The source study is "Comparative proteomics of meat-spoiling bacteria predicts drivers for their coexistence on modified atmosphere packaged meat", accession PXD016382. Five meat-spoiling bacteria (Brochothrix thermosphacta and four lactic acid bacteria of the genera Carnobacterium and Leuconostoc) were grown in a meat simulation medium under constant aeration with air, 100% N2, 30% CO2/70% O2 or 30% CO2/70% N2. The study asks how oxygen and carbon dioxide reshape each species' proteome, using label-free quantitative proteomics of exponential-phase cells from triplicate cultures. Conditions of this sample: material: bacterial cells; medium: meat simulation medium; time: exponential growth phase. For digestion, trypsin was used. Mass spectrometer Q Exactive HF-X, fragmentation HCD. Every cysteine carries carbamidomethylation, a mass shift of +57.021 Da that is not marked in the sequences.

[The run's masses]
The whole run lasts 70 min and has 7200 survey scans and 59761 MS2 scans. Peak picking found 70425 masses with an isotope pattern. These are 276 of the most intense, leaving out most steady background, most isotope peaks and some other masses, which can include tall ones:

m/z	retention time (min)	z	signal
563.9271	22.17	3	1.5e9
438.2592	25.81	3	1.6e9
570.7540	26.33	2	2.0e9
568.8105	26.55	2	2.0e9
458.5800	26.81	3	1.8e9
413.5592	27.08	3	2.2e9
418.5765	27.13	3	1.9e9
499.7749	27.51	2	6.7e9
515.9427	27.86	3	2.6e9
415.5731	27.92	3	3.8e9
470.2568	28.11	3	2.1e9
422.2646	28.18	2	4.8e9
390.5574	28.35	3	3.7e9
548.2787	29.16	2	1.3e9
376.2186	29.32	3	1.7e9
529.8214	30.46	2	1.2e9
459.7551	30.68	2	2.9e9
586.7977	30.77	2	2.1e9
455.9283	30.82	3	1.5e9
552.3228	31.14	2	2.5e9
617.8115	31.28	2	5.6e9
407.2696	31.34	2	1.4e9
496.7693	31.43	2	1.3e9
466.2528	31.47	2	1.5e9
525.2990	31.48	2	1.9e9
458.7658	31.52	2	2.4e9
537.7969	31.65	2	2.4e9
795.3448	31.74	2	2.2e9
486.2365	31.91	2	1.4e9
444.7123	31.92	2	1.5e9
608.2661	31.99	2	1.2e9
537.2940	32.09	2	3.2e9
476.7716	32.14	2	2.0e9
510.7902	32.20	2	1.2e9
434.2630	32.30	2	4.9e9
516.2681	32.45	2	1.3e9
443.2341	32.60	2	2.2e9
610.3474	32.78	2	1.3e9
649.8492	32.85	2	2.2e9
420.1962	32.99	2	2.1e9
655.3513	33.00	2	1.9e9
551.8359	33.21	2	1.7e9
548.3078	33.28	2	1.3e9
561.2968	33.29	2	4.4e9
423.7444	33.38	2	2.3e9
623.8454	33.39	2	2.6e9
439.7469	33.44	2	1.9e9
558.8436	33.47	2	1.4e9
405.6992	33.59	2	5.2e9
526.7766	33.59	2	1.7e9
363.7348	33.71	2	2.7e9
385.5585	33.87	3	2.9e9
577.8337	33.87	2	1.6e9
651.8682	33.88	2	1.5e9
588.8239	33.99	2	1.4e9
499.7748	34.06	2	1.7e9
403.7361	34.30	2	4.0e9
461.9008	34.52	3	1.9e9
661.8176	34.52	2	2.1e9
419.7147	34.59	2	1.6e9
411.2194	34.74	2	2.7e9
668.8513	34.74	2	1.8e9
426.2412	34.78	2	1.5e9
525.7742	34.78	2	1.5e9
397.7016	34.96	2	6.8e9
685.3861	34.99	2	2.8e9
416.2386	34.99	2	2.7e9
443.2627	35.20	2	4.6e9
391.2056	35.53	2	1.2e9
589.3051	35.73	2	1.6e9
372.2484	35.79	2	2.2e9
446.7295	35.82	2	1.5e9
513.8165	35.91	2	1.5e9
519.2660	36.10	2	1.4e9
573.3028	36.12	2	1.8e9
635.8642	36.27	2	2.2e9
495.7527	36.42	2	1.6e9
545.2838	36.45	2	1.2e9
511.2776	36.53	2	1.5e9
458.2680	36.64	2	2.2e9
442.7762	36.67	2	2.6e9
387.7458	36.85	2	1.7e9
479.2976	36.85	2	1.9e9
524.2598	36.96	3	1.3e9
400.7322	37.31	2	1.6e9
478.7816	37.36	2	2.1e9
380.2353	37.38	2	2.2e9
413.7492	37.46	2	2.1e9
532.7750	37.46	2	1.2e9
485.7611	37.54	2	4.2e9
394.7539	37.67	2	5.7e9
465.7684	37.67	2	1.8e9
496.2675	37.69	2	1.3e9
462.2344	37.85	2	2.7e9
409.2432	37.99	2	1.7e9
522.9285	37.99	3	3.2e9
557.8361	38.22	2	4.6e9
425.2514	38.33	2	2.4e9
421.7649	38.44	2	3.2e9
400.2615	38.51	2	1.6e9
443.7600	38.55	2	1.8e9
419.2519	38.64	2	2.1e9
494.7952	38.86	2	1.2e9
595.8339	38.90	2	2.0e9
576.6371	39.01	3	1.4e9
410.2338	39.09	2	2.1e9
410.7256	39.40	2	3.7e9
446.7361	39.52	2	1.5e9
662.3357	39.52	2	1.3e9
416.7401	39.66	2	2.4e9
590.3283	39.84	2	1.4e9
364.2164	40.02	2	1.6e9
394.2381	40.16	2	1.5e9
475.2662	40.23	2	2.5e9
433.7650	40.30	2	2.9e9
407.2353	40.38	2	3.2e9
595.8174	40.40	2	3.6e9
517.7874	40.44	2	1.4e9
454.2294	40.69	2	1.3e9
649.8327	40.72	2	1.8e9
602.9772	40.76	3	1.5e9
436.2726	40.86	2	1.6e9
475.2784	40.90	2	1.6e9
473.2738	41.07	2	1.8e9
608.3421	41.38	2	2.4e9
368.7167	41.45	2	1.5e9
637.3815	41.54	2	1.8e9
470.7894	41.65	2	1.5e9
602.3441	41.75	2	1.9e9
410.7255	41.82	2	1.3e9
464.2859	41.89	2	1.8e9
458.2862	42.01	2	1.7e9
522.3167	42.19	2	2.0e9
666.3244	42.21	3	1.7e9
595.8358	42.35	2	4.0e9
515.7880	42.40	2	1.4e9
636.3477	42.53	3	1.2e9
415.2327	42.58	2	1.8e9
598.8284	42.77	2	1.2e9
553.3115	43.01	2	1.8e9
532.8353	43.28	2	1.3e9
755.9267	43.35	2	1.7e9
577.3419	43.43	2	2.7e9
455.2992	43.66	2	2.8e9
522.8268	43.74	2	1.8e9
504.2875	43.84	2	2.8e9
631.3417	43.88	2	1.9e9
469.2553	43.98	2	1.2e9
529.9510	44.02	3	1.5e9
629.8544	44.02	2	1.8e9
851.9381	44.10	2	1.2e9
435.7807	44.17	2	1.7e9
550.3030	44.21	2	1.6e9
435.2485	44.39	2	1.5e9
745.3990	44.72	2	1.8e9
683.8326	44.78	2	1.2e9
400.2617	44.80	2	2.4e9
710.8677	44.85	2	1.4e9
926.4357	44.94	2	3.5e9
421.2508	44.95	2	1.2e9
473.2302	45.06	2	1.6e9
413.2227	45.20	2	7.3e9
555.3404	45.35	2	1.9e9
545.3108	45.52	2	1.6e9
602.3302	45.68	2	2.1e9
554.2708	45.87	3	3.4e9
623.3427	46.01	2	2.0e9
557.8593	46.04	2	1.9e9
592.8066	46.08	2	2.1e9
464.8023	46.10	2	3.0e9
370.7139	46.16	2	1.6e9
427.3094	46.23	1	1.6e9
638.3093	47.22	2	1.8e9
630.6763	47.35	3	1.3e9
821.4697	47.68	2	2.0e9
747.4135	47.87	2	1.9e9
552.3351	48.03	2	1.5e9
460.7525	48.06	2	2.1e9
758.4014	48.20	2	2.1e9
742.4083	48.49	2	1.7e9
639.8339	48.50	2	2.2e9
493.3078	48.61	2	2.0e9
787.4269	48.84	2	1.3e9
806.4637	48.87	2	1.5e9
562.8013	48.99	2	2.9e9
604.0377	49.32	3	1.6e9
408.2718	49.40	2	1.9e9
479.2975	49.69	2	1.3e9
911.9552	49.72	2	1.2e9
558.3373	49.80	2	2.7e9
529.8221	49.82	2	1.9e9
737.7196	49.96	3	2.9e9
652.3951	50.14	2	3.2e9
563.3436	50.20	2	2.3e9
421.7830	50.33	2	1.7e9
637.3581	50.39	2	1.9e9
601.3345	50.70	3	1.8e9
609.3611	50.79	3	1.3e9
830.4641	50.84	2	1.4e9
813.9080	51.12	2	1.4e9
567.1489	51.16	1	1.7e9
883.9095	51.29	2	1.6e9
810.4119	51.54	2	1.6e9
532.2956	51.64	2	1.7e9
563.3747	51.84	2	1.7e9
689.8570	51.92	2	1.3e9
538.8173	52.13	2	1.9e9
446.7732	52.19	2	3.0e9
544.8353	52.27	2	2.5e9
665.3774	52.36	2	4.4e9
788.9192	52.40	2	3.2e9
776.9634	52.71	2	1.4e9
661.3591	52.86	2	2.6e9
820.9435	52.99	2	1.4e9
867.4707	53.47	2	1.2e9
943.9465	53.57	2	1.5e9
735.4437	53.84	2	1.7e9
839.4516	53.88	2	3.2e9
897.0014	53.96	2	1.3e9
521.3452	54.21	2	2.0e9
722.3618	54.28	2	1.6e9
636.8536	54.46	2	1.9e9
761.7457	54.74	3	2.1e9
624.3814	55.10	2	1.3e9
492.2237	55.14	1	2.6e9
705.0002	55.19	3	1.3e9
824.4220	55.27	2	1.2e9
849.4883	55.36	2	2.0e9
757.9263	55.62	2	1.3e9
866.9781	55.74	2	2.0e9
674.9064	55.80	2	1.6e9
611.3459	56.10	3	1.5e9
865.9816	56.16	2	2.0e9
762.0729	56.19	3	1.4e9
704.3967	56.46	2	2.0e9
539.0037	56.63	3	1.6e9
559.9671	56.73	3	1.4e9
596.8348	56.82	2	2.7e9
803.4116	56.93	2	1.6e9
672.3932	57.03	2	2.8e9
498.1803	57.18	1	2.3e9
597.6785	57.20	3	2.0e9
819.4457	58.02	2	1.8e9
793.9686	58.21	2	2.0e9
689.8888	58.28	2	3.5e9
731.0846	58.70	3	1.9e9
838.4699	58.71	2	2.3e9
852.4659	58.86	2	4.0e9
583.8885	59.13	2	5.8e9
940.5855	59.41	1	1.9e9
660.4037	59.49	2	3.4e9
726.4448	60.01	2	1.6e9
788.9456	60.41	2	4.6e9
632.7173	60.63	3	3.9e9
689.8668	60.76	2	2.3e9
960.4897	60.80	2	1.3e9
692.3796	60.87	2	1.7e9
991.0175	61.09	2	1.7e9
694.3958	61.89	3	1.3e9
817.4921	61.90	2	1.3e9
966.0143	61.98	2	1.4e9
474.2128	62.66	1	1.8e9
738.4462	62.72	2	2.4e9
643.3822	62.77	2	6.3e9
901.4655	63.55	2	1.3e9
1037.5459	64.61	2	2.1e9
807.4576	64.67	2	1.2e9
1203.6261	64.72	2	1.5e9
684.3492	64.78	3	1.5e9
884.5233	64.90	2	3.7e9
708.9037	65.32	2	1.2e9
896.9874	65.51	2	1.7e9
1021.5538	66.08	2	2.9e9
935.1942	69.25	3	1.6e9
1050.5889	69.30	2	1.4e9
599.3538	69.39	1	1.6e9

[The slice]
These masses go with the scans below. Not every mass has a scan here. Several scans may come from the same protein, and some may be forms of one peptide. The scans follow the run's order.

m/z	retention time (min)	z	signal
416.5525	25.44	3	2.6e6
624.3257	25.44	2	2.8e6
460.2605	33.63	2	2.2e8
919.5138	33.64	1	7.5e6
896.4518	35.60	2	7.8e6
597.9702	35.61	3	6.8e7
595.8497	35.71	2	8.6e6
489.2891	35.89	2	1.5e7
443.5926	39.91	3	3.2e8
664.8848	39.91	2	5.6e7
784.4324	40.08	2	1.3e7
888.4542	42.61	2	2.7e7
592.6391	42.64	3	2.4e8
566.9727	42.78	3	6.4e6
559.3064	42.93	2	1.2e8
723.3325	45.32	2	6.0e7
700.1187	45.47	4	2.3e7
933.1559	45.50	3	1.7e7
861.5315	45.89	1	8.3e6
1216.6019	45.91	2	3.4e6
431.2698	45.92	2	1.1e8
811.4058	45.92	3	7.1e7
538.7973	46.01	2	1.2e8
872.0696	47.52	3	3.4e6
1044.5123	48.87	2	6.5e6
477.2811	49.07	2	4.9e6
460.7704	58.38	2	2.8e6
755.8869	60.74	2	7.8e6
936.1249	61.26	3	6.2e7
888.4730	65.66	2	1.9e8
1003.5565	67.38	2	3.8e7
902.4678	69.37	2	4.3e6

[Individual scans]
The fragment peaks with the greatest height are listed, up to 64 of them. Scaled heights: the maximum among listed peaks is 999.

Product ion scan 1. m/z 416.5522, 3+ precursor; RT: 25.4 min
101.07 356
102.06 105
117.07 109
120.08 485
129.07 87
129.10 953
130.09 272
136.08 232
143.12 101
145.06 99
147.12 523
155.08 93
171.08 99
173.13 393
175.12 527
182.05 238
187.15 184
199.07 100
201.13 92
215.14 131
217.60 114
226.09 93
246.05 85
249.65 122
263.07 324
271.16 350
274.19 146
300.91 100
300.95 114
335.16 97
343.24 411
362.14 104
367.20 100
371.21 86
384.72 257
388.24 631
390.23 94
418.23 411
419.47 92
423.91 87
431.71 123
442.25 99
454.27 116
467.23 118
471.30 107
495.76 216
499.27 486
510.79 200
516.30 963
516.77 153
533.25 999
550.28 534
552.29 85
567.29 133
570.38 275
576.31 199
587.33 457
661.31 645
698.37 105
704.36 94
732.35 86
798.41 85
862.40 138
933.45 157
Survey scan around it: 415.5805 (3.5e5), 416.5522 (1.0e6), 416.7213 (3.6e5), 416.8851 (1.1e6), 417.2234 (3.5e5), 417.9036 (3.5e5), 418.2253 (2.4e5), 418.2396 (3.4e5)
Sequence: RNFDQAQNVR
Estimated confidence: 0.99
Peak identities: imm(Q) = 101.07, imm(F) = 120.08, y1 = 175.12, b2 = 271.16, y2 = 274.19, y3-NH3 = 371.21, y3 = 388.24, a3 = 390.23, b3 = 418.23, y4-NH3 = 499.27, y4 = 516.30, b4 = 533.25, y5 = 587.33, b5 = 661.31, y6-NH3 = 698.37, a6 = 704.36, b6 = 732.35

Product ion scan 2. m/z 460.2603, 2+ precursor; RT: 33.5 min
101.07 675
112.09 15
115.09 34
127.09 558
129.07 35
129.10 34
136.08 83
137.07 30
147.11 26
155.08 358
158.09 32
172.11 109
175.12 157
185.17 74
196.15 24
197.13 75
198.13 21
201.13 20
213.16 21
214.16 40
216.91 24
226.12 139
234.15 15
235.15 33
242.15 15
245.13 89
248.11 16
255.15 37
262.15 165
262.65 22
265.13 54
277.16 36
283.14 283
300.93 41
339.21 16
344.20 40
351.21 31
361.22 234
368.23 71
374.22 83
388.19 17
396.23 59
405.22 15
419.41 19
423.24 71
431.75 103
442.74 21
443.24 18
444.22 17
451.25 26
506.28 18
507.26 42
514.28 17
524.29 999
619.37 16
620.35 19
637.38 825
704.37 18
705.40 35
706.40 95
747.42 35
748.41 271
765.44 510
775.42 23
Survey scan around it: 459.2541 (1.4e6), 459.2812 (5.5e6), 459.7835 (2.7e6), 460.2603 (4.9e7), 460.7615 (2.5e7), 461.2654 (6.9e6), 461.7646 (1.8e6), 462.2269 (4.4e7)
Sequence: GPQIYVSR
Estimated confidence: 0.99
Peak identities: imm(Q) = 101.07, imm(R-NH3) = 112.09, a2 = 127.09, imm(Y) = 136.08, b2-H2O = 137.07, b2 = 155.08, y1-NH3 = 158.09, y1 = 175.12, int(PQ-CO) = 198.13, int(QI-CO) = 214.16, int(PQ) = 226.12, int(QI) = 242.15, y2-NH3 = 245.13, a3 = 255.15, y2 = 262.15, y4^2 = 262.65, b3-H2O = 265.13, int(IY) = 277.16, b3 = 283.14, int(PQI) = 339.21, y3-NH3 = 344.20, y3 = 361.22, a4 = 368.23, y6-H2O^2 = 374.22, b4 = 396.23, int(QIY) = 405.22, y7-NH3^2 = 423.24, y7^2 = 431.75, p-H2O^2 = 451.25, y4-H2O = 506.28, y4-NH3 = 507.26, y4 = 524.29, y5-H2O = 619.37, y5-NH3 = 620.35, y5 = 637.38, y6-H2O = 747.42, y6-NH3 = 748.41, y6 = 765.44

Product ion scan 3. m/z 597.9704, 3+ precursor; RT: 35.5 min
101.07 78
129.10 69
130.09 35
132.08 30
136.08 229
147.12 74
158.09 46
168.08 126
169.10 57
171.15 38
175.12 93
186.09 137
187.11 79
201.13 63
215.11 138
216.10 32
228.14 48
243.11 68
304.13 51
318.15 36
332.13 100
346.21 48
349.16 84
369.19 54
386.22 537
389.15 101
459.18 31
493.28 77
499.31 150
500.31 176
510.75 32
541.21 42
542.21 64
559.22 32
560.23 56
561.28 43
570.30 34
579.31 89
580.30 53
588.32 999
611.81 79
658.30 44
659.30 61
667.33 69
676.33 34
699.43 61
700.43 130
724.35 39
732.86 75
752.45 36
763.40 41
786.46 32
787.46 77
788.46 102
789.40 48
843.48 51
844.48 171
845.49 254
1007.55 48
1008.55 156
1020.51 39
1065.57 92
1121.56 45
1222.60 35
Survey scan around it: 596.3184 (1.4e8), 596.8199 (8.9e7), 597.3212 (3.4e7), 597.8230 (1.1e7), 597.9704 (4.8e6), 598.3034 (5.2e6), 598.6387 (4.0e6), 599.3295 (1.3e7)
Sequence: VDINQTTGSM(ox)HVFAQK
Estimated confidence: 0.90
Peak identities: imm(Q) = 101.07, y1-H2O = 129.10, y1-NH3 = 130.09, y1 = 147.12, a2 = 187.11, b2 = 215.11, y3 = 346.21, y4 = 493.28, y9^2 = 510.75, y10^2 = 561.28, b5 = 570.30, y11^2 = 611.81, y12-NH3^2 = 667.33, y13-NH3^2 = 724.35, y13^2 = 732.86, y14^2 = 789.40, y9 = 1020.51, y10 = 1121.56, y11 = 1222.60

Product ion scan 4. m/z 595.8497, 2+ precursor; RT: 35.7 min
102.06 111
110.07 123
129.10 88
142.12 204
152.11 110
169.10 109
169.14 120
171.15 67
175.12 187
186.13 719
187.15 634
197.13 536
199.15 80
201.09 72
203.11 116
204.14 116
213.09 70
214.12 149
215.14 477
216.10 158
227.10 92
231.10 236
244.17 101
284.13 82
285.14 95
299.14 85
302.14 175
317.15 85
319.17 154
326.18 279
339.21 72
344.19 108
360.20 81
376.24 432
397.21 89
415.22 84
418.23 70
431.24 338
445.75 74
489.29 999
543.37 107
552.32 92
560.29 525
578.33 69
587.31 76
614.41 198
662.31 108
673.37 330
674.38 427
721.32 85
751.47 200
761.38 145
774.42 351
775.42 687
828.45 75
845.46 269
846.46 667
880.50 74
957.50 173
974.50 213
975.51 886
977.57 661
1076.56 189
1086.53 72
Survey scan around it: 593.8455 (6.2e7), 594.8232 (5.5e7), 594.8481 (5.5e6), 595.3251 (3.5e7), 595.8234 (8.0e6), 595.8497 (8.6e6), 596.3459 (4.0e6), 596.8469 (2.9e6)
Sequence: NVPEHALAIAR
Estimated confidence: 0.90
Peak identities: imm(E) = 102.06, imm(H) = 110.07, y1 = 175.12, a2 = 186.13, b2 = 214.12, int(VPE) = 326.18, y7^2 = 376.24, y9^2 = 489.29, y5 = 543.37, y6 = 614.41, y7 = 751.47, y8 = 880.50, y9 = 977.57
Another precursor seems to contribute: LTEATLEANAR (2+, m/z 594.82): b2 = 215.14, b3 = 344.19, y3 = 360.20, b4 = 415.22, y4 = 431.24, y5 = 560.29, y6 = 673.37, y7 = 774.42, y8 = 845.46, y9 = 974.50

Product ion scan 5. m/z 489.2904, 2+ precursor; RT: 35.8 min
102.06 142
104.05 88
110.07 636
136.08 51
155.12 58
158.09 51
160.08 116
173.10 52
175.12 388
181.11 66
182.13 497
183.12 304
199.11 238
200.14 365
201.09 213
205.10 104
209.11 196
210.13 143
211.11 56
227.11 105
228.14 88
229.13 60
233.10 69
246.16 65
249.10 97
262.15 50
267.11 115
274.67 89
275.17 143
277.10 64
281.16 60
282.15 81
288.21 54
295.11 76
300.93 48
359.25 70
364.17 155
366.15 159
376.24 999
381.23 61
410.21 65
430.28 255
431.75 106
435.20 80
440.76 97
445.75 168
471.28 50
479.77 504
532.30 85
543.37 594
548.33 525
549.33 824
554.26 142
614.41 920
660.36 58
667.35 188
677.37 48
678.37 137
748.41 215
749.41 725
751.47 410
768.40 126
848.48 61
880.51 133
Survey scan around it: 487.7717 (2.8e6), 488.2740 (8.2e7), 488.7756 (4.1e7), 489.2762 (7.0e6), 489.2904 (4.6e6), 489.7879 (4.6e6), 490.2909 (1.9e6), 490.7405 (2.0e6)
Against scan 4, this peptide measures about 213.12 Da lighter. Recurring here: that scan's y1, y5, y6, y7, y7^2 and y8.
Sequence: PEHALAIAR
Estimated confidence: 0.99
Peak identities: imm(E) = 102.06, imm(H) = 110.07, y1-NH3 = 158.09, y1 = 175.12, int(HA-CO) = 181.11, a2 = 199.11, int(HA) = 209.11, b2 = 227.11, y2-NH3 = 229.13, y2 = 246.16, int(EH-H2O) = 249.10, int(EH) = 267.11, y3 = 359.25, b3 = 364.17, y7^2 = 376.24, y4 = 430.28, y8-H2O^2 = 431.75, b4 = 435.20, y8^2 = 440.76, y5 = 543.37, y6 = 614.41, y7 = 751.47, y8 = 880.51

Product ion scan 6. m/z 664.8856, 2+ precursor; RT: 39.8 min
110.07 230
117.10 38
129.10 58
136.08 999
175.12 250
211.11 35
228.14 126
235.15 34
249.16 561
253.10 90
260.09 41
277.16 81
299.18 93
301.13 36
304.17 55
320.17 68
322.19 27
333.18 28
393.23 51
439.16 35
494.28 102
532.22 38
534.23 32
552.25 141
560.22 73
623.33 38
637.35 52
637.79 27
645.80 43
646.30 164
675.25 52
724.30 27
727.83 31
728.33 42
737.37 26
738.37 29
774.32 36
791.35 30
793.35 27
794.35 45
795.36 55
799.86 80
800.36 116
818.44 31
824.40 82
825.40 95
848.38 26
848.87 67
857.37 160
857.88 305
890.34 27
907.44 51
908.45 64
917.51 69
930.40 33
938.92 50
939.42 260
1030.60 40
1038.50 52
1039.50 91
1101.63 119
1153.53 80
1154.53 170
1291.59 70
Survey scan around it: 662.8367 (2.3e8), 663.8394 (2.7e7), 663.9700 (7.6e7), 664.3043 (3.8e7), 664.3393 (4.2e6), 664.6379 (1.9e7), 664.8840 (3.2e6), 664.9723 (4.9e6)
Sequence: VQAIVDELKGEK
Estimated confidence: 0.90
Peak identities: y1-H2O = 129.10, b2-NH3 = 211.11, b2 = 228.14, b3 = 299.18, y3 = 333.18, b7-NH3 = 738.37, y7 = 818.44, y8 = 917.51, y9 = 1030.60, y10 = 1101.63

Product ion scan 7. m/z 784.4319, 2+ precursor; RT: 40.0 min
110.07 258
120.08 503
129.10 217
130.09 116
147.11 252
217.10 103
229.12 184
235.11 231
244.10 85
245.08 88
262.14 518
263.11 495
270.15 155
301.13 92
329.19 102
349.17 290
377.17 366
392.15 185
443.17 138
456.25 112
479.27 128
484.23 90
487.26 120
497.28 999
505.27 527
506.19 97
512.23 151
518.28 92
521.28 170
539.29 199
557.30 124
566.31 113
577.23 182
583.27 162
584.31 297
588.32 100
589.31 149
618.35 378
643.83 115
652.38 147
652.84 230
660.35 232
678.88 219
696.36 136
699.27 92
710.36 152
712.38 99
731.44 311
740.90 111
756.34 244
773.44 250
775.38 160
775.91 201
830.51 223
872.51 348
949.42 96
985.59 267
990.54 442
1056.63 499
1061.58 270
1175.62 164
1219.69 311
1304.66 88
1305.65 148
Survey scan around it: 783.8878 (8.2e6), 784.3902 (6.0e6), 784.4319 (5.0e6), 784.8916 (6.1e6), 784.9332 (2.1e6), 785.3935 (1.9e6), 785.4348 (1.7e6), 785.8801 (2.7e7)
Sequence: PNHYAIVLAAGQGTR
Estimated confidence: 0.99
Peak identities: imm(H) = 110.07, b3 = 349.17, b4 = 512.23, y5 = 518.28, b5 = 583.27, y6 = 589.31, y7 = 660.35, y13^2 = 678.88, b6 = 696.36, y8 = 773.44, y9 = 872.51, y10 = 985.59, y11 = 1056.63, y12 = 1219.69
Another precursor seems to contribute: FDENACVIIKDDK (2+, m/z 783.89): y1 = 147.11, y2 = 262.14, b2 = 263.11, y3 = 377.17, b3 = 392.15, y4 = 505.27, b4 = 506.19, b5 = 577.23, y5 = 618.35, y6 = 731.44, y7 = 830.51, b8 = 949.42, y8 = 990.54, y9 = 1061.58, y10 = 1175.62, y11 = 1304.66

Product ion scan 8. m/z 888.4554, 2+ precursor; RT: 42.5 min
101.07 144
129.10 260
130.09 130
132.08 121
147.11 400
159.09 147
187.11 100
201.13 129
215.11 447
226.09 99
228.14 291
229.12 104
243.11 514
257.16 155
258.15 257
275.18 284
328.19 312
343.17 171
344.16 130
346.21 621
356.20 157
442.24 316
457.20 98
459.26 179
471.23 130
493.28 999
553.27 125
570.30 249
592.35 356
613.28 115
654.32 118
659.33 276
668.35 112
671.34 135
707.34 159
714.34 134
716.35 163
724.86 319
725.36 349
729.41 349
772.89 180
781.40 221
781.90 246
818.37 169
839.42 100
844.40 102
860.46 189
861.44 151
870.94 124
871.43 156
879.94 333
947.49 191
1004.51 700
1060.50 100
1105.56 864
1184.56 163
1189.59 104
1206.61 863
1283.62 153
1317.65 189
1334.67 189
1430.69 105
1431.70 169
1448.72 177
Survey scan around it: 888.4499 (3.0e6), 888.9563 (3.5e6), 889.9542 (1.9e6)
Against scan 3, the neutral mass is about 15.99 Da lighter. Recurring here: scan 3's b2, b5, y1, y3 and y4. Moved by the same mass, divided by the ion's charge: scan 3's y9 to 1004.51, y10 to 1105.56, y11 to 1206.61, y13^2 to 724.86, y14^2 to 781.40.
Sequence: VDINQTTGSMHVFAQK
Estimated confidence: 0.99
Peak identities: imm(Q) = 101.07, y1-H2O = 129.10, y1-NH3 = 130.09, y1 = 147.11, a2 = 187.11, int(DI-CO) = 201.13, b2 = 215.11, int(IN) = 228.14, int(DI) = 229.12, int(NQ) = 243.11, y2-H2O = 257.16, y2-NH3 = 258.15, y2 = 275.18, b3 = 328.19, int(DIN) = 343.17, int(NQT) = 344.16, y3 = 346.21, int(INQ) = 356.20, b4 = 442.24, int(DINQ) = 471.23, y4 = 493.28, b5-NH3 = 553.27, b5 = 570.30, y5 = 592.35, b6-NH3 = 654.32, y12-NH3^2 = 659.33, b6 = 671.34, y13-NH3^2 = 716.35, y13^2 = 724.86, y13^2 iso1 = 725.36, y6 = 729.41, y14-NH3^2 = 772.89, y14^2 = 781.40, y14^2 iso1 = 781.90, y7 = 860.46, p-NH3^2 = 879.94, y8 = 947.49, y9 = 1004.51, y10 = 1105.56, b11 = 1184.56, y11-NH3 = 1189.59, y11 = 1206.61, b12 = 1283.62, y12-NH3 = 1317.65, y12 = 1334.67, b13 = 1430.69, y13-NH3 = 1431.70, y13 = 1448.72

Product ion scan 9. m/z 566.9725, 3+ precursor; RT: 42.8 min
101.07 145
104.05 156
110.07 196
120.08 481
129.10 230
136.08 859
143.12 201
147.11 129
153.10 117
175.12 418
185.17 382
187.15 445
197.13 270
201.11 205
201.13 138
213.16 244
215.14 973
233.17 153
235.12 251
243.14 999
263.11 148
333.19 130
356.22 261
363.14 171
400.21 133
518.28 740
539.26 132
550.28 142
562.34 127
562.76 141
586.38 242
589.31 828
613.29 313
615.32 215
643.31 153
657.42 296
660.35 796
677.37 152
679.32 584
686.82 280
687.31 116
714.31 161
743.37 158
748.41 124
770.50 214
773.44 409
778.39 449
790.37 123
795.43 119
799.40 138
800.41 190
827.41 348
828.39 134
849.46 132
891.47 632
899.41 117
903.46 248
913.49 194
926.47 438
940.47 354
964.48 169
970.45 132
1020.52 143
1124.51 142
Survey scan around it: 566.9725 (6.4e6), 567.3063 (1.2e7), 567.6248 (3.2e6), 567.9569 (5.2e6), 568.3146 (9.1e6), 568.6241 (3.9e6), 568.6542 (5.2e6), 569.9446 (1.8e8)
Relative to scan 7, the neutral mass is about 131.05 Da heavier. Recurring here: scan 7's y5, y6, y7 and y8. Moved by the same mass: scan 7's b5 to 714.31 (b6 here).
Sequence: MPNHYAIVLAAGQGTR
Estimated confidence: 0.90
Peak identities: imm(Q) = 101.07, imm(M) = 104.05, imm(H) = 110.07, imm(Y) = 136.08, y1 = 175.12, a2 = 201.11, y3 = 333.19, y5 = 518.28, y6 = 589.31, y7 = 660.35, b6 = 714.31, y8 = 773.44, b8 = 926.47

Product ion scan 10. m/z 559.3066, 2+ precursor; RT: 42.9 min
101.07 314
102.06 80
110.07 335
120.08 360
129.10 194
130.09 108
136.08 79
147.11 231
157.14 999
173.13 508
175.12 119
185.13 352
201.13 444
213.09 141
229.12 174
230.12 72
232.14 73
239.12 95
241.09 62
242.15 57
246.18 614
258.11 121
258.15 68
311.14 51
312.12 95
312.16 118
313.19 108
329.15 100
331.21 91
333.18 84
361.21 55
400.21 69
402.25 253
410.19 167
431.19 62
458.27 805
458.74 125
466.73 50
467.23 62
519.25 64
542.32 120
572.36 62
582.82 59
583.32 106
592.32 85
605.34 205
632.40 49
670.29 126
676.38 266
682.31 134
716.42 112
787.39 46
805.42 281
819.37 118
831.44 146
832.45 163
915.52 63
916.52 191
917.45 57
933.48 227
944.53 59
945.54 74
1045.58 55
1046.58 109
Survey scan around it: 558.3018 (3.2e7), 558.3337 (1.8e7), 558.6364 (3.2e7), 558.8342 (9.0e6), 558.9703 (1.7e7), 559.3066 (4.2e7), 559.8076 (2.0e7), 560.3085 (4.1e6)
Sequence: AIQEAFPDVK
Estimated confidence: 0.99
Peak identities: imm(Q) = 101.07, imm(E) = 102.06, imm(F) = 120.08, y1-H2O = 129.10, y1-NH3 = 130.09, y1 = 147.11, a2 = 157.14, b2 = 185.13, y2 = 246.18, int(QEA-H2O) = 311.14, int(PDV) = 312.16, b3 = 313.19, int(QEA) = 329.15, y3 = 361.21, y4 = 458.27, y5 = 605.34, y6 = 676.38, y7 = 805.42, y8 = 933.48

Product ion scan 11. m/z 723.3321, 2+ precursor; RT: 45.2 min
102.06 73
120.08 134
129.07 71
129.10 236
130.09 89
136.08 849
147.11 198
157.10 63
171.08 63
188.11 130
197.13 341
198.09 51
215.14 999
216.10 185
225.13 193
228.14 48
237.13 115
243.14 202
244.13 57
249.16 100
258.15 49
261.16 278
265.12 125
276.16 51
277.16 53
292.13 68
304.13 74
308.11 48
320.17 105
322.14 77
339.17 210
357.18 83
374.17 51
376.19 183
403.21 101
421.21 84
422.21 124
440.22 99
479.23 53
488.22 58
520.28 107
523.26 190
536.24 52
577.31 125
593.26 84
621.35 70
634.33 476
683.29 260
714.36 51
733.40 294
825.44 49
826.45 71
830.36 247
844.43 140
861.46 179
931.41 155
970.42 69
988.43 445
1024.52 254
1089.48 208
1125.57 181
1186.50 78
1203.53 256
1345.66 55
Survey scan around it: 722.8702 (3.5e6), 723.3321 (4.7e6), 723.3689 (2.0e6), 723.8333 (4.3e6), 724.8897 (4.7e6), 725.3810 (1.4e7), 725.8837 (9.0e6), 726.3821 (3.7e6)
Sequence: EINTGTFCFDNK
Estimated confidence: 0.99
Peak identities: a1 = 102.06, imm(F) = 120.08, y1-H2O = 129.10, y1-NH3 = 130.09, y1 = 147.11, int(NT-CO) = 188.11, int(NT-H2O) = 198.09, a2 = 215.14, int(NT) = 216.10, b2-H2O = 225.13, int(IN) = 228.14, b2 = 243.14, y2-NH3 = 244.13, y2 = 261.16, int(FC) = 308.11, b3-H2O = 339.17, b3 = 357.18, int(NTGT) = 374.17, y3 = 376.19, b4-H2O = 440.22, y4 = 523.26, y9-H2O^2 = 536.24, y10-H2O^2 = 593.26, y5 = 683.29, y6 = 830.36, y7 = 931.41, y8-H2O = 970.42, y8 = 988.43, y9 = 1089.48, y10-NH3 = 1186.50, y10 = 1203.53
Another precursor seems to contribute: VGYTYQVGGPFEK (2+, m/z 722.87): b2 = 157.10, b3 = 320.17, b4 = 421.21, y4 = 520.28, y5 = 577.31, y6 = 634.33, y7 = 733.40, y8 = 861.46, y9 = 1024.52, y10 = 1125.57, y12 = 1345.66

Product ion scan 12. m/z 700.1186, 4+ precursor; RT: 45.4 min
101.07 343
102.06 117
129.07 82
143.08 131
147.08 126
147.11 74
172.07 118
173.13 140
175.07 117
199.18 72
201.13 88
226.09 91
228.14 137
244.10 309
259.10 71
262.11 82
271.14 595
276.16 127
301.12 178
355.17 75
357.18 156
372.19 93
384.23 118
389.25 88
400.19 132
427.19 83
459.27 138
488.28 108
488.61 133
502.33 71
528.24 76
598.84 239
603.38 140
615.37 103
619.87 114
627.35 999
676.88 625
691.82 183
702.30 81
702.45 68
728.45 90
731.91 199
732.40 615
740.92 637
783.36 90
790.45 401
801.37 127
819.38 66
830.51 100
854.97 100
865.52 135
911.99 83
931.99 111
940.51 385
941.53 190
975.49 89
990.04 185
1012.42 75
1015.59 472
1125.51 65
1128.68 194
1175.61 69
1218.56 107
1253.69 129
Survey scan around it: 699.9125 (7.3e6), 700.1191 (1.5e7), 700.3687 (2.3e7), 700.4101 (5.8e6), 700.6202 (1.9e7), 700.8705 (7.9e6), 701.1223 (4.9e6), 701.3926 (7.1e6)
Sequence: SSSIEESVVGNEVQVGPYAHLRPQSK
Estimated confidence: 0.99
Peak identities: imm(Q) = 101.07, imm(E) = 102.06, a2 = 147.08, y1 = 147.11, int(GN) = 172.07, int(SI-CO) = 173.13, b2 = 175.07, int(SI) = 201.13, int(VQ) = 228.14, b3-H2O = 244.10, int(EE) = 259.10, b3 = 262.11, int(GNE) = 301.12, b4-H2O = 357.18, int(VGNE) = 400.19, y10^2 = 598.84, y5 = 615.37, y11^2 = 627.35, y12^2 = 676.88, b7-H2O = 702.30, y6 = 728.45, y13-H2O^2 = 731.91, y13-NH3^2 = 732.40, y13^2 = 740.92, y14^2 = 790.45, b8-H2O = 801.37, b8 = 819.38, y15^2 = 854.97, y7 = 865.52, y16^2 = 911.99, y17-NH3^2 = 931.99, y17^2 = 940.51, y18^2 = 990.04, b12 = 1218.56, y11 = 1253.69
Another precursor seems to contribute: AAQLGQQVTLIEK (2+, m/z 699.91): b2 = 143.08, b3 = 271.14, y2 = 276.16, b4 = 384.23, y3 = 389.25, y4 = 502.33, y5 = 603.38, y6 = 702.45, y7 = 830.51, y9 = 1015.59, y10 = 1128.68

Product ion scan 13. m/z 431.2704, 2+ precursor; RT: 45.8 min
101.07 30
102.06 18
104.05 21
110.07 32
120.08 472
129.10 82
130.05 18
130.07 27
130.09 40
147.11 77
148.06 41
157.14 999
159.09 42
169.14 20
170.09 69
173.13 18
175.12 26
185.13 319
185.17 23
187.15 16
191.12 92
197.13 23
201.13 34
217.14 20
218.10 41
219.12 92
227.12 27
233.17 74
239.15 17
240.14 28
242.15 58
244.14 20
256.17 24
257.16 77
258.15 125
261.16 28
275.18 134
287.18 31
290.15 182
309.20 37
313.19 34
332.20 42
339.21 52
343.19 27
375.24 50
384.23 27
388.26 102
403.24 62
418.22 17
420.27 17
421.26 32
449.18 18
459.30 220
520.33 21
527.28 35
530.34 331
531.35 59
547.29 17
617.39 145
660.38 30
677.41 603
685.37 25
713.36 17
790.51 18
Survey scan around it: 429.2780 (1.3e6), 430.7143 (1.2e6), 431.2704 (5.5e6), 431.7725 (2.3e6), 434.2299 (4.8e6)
Sequence: ALFAALQK
Estimated confidence: 0.99
Peak identities: imm(Q) = 101.07, imm(F) = 120.08, y1-H2O = 129.10, y1-NH3 = 130.09, y1 = 147.11, a2 = 157.14, b2 = 185.13, int(FA-CO) = 191.12, int(FA) = 219.12, int(LF-CO) = 233.17, int(LQ) = 242.15, int(AAL) = 256.17, y2-H2O = 257.16, y2-NH3 = 258.15, int(LF) = 261.16, y2 = 275.18, int(FAA) = 290.15, int(ALQ) = 313.19, b3 = 332.20, y6^2 = 339.21, a4 = 375.24, int(AALQ) = 384.23, y3 = 388.26, b4 = 403.24, y4 = 459.30, y5 = 530.34, y6-NH3 = 660.38, y6 = 677.41

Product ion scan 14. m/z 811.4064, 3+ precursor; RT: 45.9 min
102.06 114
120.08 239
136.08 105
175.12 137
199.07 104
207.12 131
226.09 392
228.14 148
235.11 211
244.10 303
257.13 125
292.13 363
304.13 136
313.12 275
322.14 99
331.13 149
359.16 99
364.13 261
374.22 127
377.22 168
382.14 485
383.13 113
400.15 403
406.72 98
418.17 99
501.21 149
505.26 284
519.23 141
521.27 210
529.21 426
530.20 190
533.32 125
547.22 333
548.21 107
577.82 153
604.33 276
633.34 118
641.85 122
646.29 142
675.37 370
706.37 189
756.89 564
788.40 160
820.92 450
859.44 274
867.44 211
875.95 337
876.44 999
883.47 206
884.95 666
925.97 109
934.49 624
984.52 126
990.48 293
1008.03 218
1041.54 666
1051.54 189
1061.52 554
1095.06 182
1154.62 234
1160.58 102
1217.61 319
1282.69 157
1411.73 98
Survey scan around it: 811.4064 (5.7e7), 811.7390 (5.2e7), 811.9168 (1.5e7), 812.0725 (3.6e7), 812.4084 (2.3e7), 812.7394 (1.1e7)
Sequence: ENSSFVQQTEQLGTAHAVMQAR
Estimated confidence: 0.99
Peak identities: a1 = 102.06, imm(F) = 120.08, y1 = 175.12, int(SF-CO) = 207.12, b2-H2O = 226.09, int(VQ) = 228.14, int(SF) = 235.11, b2 = 244.10, int(QQ) = 257.13, int(SSF-H2O) = 304.13, b3-H2O = 313.12, int(SSF) = 322.14, b3 = 331.13, int(QTE) = 359.16, y3 = 374.22, b4-H2O = 400.15, y7^2 = 406.72, y4 = 505.26, y10^2 = 521.27, b5-H2O = 547.22, y11^2 = 577.82, y5 = 604.33, y12-NH3^2 = 633.34, y12^2 = 641.85, b6-H2O = 646.29, y6 = 675.37, y13^2 = 706.37, y14^2 = 756.89, y15^2 = 820.92, y16-H2O^2 = 875.95, y16-NH3^2 = 876.44, y8 = 883.47, y16^2 = 884.95, y17-NH3^2 = 925.97, y17^2 = 934.49, y9 = 984.52, y18^2 = 1008.03, y10 = 1041.54, y19^2 = 1051.54, y20^2 = 1095.06, y11 = 1154.62, y12 = 1282.69, y13 = 1411.73

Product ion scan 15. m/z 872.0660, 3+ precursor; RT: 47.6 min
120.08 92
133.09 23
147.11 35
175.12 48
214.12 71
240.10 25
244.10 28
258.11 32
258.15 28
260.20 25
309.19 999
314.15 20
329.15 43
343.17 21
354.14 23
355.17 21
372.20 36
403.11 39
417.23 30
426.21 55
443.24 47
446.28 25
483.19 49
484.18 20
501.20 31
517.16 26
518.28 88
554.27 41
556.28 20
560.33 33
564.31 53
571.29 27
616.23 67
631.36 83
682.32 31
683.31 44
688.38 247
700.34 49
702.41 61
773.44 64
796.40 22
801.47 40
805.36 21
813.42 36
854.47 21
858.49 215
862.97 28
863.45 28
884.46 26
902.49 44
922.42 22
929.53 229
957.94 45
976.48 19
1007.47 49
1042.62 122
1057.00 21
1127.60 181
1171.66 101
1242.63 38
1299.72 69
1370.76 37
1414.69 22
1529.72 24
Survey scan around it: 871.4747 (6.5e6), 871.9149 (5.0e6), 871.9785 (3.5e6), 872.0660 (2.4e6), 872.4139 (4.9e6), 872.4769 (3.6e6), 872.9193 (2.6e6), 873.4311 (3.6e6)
Sequence: EQNEVVAAYSM(ox)HDFSESLGVNDR with an M+1 precursor
Estimated confidence: 0.85
Next best: something else 0.15
Peak identities: imm(F) = 120.08, y1 = 175.12, b2-H2O = 240.10, b2 = 258.11, b3-H2O = 354.14, y7-NH3^2 = 372.20, b4-H2O = 483.19, b4 = 501.20, y14^2 = 805.36, y16^2 = 922.42, y17^2 = 957.94, y9 = 976.48, y18^2 = 1007.47, y19^2 = 1057.00

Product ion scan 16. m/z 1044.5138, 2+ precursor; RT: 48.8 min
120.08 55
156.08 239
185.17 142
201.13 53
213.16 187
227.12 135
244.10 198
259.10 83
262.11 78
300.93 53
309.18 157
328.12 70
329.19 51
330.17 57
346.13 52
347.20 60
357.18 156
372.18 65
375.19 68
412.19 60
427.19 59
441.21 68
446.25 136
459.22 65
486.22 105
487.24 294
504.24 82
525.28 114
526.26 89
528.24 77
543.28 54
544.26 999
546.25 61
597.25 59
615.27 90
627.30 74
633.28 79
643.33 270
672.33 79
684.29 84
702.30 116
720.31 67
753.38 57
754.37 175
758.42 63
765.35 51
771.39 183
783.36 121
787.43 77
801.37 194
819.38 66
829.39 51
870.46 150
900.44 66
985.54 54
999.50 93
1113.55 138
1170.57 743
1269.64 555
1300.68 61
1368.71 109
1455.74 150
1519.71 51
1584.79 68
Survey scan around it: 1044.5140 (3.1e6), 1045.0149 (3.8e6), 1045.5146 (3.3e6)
Compared with scan 12, this peptide measures about 709.43 Da lighter. Recurring here: that scan's b3 and b8. Moved by the same mass: scan 12's y7 to 156.08 (y1 here), y11 to 544.26 (y5 here).
Sequence: SSSIEESVVGNEVQVGPYAH
Estimated confidence: 0.99
Peak identities: y1 = 156.08, int(SI) = 201.13, y2 = 227.12, b3-H2O = 244.10, int(EE) = 259.10, b3 = 262.11, int(EES-H2O) = 328.12, int(SIE) = 330.17, int(EES) = 346.13, a4 = 347.20, b4-H2O = 357.18, int(IEE) = 372.18, b4 = 375.19, int(SIEE) = 459.22, b5-H2O = 486.22, y4 = 487.24, b5 = 504.24, y5 = 544.26, b6-H2O = 615.27, b6 = 633.28, y6 = 643.33, b7-H2O = 702.30, b7 = 720.31, y7-NH3 = 754.37, y7 = 771.39, b8-H2O = 801.37, b8 = 819.38, y8 = 870.46, b9-H2O = 900.44, y9 = 999.50, y10 = 1113.55, y11 = 1170.57, y12 = 1269.64, y13 = 1368.71, y14 = 1455.74, y15 = 1584.79

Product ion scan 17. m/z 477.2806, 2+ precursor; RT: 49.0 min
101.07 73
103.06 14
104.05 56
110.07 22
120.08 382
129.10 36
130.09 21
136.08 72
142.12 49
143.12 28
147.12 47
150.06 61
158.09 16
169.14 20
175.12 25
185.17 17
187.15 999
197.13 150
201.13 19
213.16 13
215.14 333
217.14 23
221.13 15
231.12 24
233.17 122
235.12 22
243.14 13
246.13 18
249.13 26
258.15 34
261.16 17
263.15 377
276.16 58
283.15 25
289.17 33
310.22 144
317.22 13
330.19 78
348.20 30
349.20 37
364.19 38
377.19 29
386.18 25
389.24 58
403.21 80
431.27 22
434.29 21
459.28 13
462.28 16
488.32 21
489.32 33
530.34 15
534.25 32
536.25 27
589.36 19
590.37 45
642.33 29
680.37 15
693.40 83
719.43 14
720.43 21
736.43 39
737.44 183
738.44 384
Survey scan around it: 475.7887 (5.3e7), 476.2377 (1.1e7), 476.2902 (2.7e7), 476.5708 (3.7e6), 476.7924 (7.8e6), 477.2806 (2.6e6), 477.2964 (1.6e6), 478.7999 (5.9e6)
Sequence: FIYVNLGK
Estimated confidence: 0.90
Peak identities: imm(F) = 120.08, y1-H2O = 129.10, y1-NH3 = 130.09, imm(Y) = 136.08, y1 = 147.12, a2 = 233.17, b2 = 261.16, y3 = 317.22, y4 = 431.27, y5 = 530.34, y6 = 693.40
Another precursor seems to contribute: TIFTVIEK (2+, m/z 475.79): b2 = 215.14, y2 = 276.16, y3 = 389.24, y4 = 488.32, y5 = 589.36, y6 = 736.43

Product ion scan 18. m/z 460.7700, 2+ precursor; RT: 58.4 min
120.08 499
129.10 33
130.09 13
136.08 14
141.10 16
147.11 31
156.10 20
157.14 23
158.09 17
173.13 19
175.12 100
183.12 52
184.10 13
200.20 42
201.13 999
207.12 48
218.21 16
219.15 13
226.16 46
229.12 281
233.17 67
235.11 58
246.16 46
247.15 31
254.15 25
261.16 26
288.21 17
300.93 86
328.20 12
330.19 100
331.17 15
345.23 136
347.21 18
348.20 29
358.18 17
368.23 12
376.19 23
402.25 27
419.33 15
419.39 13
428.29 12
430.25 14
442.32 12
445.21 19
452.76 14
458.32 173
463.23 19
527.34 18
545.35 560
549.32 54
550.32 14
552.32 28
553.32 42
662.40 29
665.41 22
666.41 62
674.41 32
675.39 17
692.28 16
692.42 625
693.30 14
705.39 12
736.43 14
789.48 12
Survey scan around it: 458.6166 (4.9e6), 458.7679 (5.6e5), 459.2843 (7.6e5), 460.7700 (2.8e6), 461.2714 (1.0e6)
Sequence: EVYAIVAR
Estimated confidence: 0.85
Next best: something else 0.15
Peak identities: imm(Y) = 136.08, y1-NH3 = 158.09, y1 = 175.12, a2 = 201.13, int(YA-CO) = 207.12, b2 = 229.12, int(YA) = 235.11, y2 = 246.16, y3-NH3 = 328.20, y3 = 345.23, int(YAI) = 348.20, b4-H2O = 445.21, y4 = 458.32, b4 = 463.23, y6-NH3 = 675.39, y6 = 692.42

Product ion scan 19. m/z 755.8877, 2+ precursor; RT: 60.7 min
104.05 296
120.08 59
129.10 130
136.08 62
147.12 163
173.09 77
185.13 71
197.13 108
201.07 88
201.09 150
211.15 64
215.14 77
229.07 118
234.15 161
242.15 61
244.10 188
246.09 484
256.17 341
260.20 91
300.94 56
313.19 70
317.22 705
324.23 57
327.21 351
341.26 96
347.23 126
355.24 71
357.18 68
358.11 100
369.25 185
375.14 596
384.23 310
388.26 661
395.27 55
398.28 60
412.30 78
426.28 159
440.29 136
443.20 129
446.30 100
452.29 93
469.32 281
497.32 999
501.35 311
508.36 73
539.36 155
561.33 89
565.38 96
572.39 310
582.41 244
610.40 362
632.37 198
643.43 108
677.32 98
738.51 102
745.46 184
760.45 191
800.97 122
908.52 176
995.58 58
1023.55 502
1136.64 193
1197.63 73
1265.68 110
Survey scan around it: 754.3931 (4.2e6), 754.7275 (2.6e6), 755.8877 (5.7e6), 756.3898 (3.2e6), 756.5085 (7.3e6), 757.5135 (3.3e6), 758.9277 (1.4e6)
Sequence: MNEIDYLADVISK
Estimated confidence: 0.99
Peak identities: imm(M) = 104.05, y1-H2O = 129.10, imm(Y) = 136.08, y1 = 147.12, b2-NH3 = 229.07, y2 = 234.15, b2 = 246.09, y3 = 347.23, int(NEI) = 357.18, b3-NH3 = 358.11, b3 = 375.14, y4 = 446.30, y5 = 561.33, y6 = 632.37, y7 = 745.46, y8 = 908.52, y9 = 1023.55, y10 = 1136.64, y11 = 1265.68

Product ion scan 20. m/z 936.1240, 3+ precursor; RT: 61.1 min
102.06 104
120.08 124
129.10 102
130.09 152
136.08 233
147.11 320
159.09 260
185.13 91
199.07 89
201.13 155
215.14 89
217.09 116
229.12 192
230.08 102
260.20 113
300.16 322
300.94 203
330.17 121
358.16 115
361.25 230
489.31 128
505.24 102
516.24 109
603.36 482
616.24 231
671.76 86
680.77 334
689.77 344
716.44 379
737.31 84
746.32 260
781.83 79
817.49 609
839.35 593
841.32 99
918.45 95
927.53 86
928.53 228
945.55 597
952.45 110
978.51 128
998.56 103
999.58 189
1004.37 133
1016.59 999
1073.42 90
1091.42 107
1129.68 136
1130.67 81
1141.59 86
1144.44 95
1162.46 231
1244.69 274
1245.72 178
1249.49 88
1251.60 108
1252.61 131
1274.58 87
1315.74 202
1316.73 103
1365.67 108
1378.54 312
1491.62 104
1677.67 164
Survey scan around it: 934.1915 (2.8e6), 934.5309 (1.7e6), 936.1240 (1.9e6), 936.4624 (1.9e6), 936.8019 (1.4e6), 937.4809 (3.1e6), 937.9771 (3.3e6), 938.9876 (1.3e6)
Sequence: WEEHGSDYSASELADIAQTINQTIK
Estimated confidence: 0.99
Peak identities: imm(E) = 102.06, y1-H2O = 129.10, y1-NH3 = 130.09, imm(Y) = 136.08, y1 = 147.11, imm(W) = 159.09, int(LA) = 185.13, int(SE-H2O) = 199.07, int(DI-CO) = 201.13, int(TI) = 215.14, int(SE) = 217.09, int(DI) = 229.12, y2 = 260.20, int(LAD) = 300.16, int(SEL) = 330.17, y3 = 361.25, y4 = 489.31, y5 = 603.36, b11-H2O^2 = 616.24, b12-H2O^2 = 680.77, b12^2 = 689.77, y6 = 716.44, b13-H2O^2 = 737.31, b13^2 = 746.32, b14^2 = 781.83, y7 = 817.49, b15^2 = 839.35, b7 = 841.32, y8-H2O = 927.53, y8-NH3 = 928.53, y8 = 945.55, y9-H2O = 998.56, b8 = 1004.37, y9 = 1016.59, b9-H2O = 1073.42, b9 = 1091.42, y10 = 1129.68, b10-H2O = 1144.44, b10 = 1162.46, y11 = 1244.69, b11 = 1249.49, y12 = 1315.74, b12 = 1378.54, b13 = 1491.62, b15 = 1677.67

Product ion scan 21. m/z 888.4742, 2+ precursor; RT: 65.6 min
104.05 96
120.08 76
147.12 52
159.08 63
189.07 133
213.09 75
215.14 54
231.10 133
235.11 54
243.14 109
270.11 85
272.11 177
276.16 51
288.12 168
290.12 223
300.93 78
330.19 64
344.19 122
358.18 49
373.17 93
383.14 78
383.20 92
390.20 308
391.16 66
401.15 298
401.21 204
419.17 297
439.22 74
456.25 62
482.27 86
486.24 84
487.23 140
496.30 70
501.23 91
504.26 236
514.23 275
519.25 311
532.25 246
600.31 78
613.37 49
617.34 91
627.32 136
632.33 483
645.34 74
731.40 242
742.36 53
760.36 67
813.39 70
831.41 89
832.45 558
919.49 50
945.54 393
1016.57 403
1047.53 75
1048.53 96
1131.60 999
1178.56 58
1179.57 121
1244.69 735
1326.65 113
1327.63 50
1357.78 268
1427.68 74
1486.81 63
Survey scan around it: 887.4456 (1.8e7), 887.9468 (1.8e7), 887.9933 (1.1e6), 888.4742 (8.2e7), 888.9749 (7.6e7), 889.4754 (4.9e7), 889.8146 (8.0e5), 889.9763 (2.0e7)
Sequence: MGTELLDALTVLENEK
Estimated confidence: 0.99
Peak identities: imm(M) = 104.05, y1 = 147.12, int(GT) = 159.08, b2 = 189.07, int(TE-H2O) = 213.09, int(LT) = 215.14, int(TE) = 231.10, int(EL) = 243.14, int(GTE-H2O) = 270.11, b3-H2O = 272.11, y2 = 276.16, int(GTE) = 288.12, b3 = 290.12, int(TEL) = 344.19, y3 = 390.20, b4-H2O = 401.15, int(GTEL) = 401.21, b4 = 419.17, int(VLEN) = 456.25, y4-H2O = 501.23, a5 = 504.26, y4 = 519.25, b5 = 532.25, a6 = 617.34, b6-H2O = 627.32, y5 = 632.33, b6 = 645.34, y6 = 731.40, b7-H2O = 742.36, b7 = 760.36, b8-H2O = 813.39, b8 = 831.41, y7 = 832.45, y8 = 945.54, y9 = 1016.57, y10 = 1131.60, y11 = 1244.69, y12 = 1357.78, y13 = 1486.81

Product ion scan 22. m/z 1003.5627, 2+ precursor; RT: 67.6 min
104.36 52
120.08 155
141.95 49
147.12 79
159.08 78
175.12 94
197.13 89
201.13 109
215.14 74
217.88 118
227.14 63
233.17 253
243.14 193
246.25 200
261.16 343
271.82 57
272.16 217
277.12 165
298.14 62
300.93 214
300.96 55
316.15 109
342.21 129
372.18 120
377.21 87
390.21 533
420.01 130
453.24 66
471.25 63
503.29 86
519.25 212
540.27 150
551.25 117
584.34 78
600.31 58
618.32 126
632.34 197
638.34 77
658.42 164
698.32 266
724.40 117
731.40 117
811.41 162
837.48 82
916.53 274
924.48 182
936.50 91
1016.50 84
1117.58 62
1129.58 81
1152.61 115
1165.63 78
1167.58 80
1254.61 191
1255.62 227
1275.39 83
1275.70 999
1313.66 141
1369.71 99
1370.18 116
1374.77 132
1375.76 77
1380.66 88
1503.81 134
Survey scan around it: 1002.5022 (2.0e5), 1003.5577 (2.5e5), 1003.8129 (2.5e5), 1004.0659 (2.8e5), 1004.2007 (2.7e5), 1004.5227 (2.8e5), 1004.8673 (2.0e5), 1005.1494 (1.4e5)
Sequence: LFEIEVPEIYDGLVEIK
Estimated confidence: 0.90
Peak identities: imm(F) = 120.08, y1 = 147.12, a2 = 233.17, b2 = 261.16, int(IEV) = 342.21, int(EIE) = 372.18, b3 = 390.21, int(EIEV) = 471.25, b4 = 503.29, int(FEIE) = 519.25, b5 = 632.34, y11^2 = 638.34, y6 = 658.42, b6 = 731.40, y8 = 936.50, y11 = 1275.70, y12 = 1374.77, y13 = 1503.81

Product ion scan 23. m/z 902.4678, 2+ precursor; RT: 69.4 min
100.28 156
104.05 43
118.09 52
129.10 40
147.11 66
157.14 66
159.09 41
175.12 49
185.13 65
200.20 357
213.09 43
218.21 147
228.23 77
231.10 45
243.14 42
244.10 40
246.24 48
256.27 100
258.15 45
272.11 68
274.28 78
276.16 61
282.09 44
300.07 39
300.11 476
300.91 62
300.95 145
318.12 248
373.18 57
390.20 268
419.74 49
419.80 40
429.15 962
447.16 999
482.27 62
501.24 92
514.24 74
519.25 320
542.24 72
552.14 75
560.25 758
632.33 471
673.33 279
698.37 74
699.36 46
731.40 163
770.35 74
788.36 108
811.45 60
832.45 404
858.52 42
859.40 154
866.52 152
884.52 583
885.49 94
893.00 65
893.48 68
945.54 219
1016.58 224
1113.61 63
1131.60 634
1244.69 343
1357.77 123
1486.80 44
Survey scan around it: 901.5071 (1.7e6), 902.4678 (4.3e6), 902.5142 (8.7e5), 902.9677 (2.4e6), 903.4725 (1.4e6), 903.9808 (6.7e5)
Relative to scan 21, this peptide measures about 27.99 Da heavier. Shared peaks include scan 21's y5, y6, y7, y8, y9, y10, y11 and y12. Shifted by that mass: that scan's b3 to 318.12, b4 to 447.16, b5 to 560.25, b6 to 673.33, b7 to 788.36.
Sequence: (fo)-MGTELLDALTVLENEK
Estimated confidence: 0.80
Next best: MGT(fo)ELLDALTVLENEK 0.10
Too few site-determining ions to place the modification firmly.
Peak identities (best match): imm(M) = 104.05, y1-H2O = 129.10, y1 = 147.11, int(AL-CO) = 157.14, int(AL) = 185.13, int(TE-H2O) = 213.09, int(TE) = 231.10, int(EL) = 243.14, int(EN) = 244.10, y2-H2O = 258.15, y2 = 276.16, b3-H2O = 300.11, b3 = 318.12, y3-NH3 = 373.18, y3 = 390.20, b4-H2O = 429.15, b4 = 447.16, y4-H2O = 501.24, y4 = 519.25, b5-H2O = 542.24, b5 = 560.25, y5 = 632.33, b6 = 673.33, y6 = 731.40, b7-H2O = 770.35, b7 = 788.36, y7 = 832.45, b8 = 859.40, y8 = 945.54, y9 = 1016.58, y10 = 1131.60, y11 = 1244.69, y12 = 1357.77

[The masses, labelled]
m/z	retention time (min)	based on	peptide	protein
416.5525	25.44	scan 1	RNFDQAQNVR	nusA
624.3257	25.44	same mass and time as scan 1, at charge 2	RNFDQAQNVR	nusA
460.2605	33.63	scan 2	GPQIYVSR	nusA
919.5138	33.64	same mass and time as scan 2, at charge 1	GPQIYVSR	nusA
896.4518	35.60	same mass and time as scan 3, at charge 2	VDINQTTGSM(ox)HVFAQK	nusA
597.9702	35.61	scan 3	VDINQTTGSM(ox)HVFAQK	nusA
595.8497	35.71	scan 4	NVPEHALAIAR	glmU
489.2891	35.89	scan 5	PEHALAIAR	glmU
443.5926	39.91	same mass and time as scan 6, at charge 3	VQAIVDELKGEK	nusA
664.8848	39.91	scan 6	VQAIVDELKGEK	nusA
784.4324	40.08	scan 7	PNHYAIVLAAGQGTR	glmU
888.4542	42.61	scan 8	VDINQTTGSMHVFAQK	nusA
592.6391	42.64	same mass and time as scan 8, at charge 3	VDINQTTGSMHVFAQK	nusA
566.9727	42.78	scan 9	MPNHYAIVLAAGQGTR	glmU
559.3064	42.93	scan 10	AIQEAFPDVK	hinT
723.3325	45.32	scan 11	EINTGTFCFDNK	glmU
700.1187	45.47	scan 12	SSSIEESVVGNEVQVGPYAHLRPQSK	glmU
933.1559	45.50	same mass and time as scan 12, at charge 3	SSSIEESVVGNEVQVGPYAHLRPQSK	glmU
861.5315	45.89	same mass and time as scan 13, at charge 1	ALFAALQK	glmU
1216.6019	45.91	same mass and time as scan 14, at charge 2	ENSSFVQQTEQLGTAHAVMQAR	glmU
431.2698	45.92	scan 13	ALFAALQK	glmU
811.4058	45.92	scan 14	ENSSFVQQTEQLGTAHAVMQAR	glmU
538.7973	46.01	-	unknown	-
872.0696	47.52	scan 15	EQNEVVAAYSM(ox)HDFSESLGVNDR with an M+1 precursor	glmU
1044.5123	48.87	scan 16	SSSIEESVVGNEVQVGPYAH	glmU
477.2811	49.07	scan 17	FIYVNLGK	nusA
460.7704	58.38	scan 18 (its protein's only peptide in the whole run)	EVYAIVAR	Uncharacterized protein (A0AAW9K610) (rests on one peptide)
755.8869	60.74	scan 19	MNEIDYLADVISK	Uncharacterized protein (A0A1D2L3V5)
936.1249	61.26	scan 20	WEEHGSDYSASELADIAQTINQTIK	hinT
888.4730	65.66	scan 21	MGTELLDALTVLENEK	nusA
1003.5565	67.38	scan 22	LFEIEVPEIYDGLVEIK	nusA
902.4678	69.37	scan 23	(fo)-MGTELLDALTVLENEK (site uncertain)	nusA

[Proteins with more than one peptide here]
- Scans 1, 2, 3, 6, 8, 17, 21, 22 and 23: 7 peptides of Transcription termination/antitermination protein NusA (nusA, A0A1D2LU93). These scans cover residues 1-16, 37-62, 149-156, 191-198, 207-223 and 258-269 of its 397 residues.
- Scans 4, 5, 7, 9, 11, 12, 13, 14, 15 and 16: 10 peptides of Bifunctional protein GlmU (glmU, A0A1D2LGS4). These scans cover residues 1-16, 66-87, 168-187, 208-230, 312-337 and 430-440 of its 458 residues.
- Scans 10 and 20: 2 peptides of HIT family protein (hinT, A0A1D2KB85). These scans cover residues 73-82 and 120-144 of its 144 residues.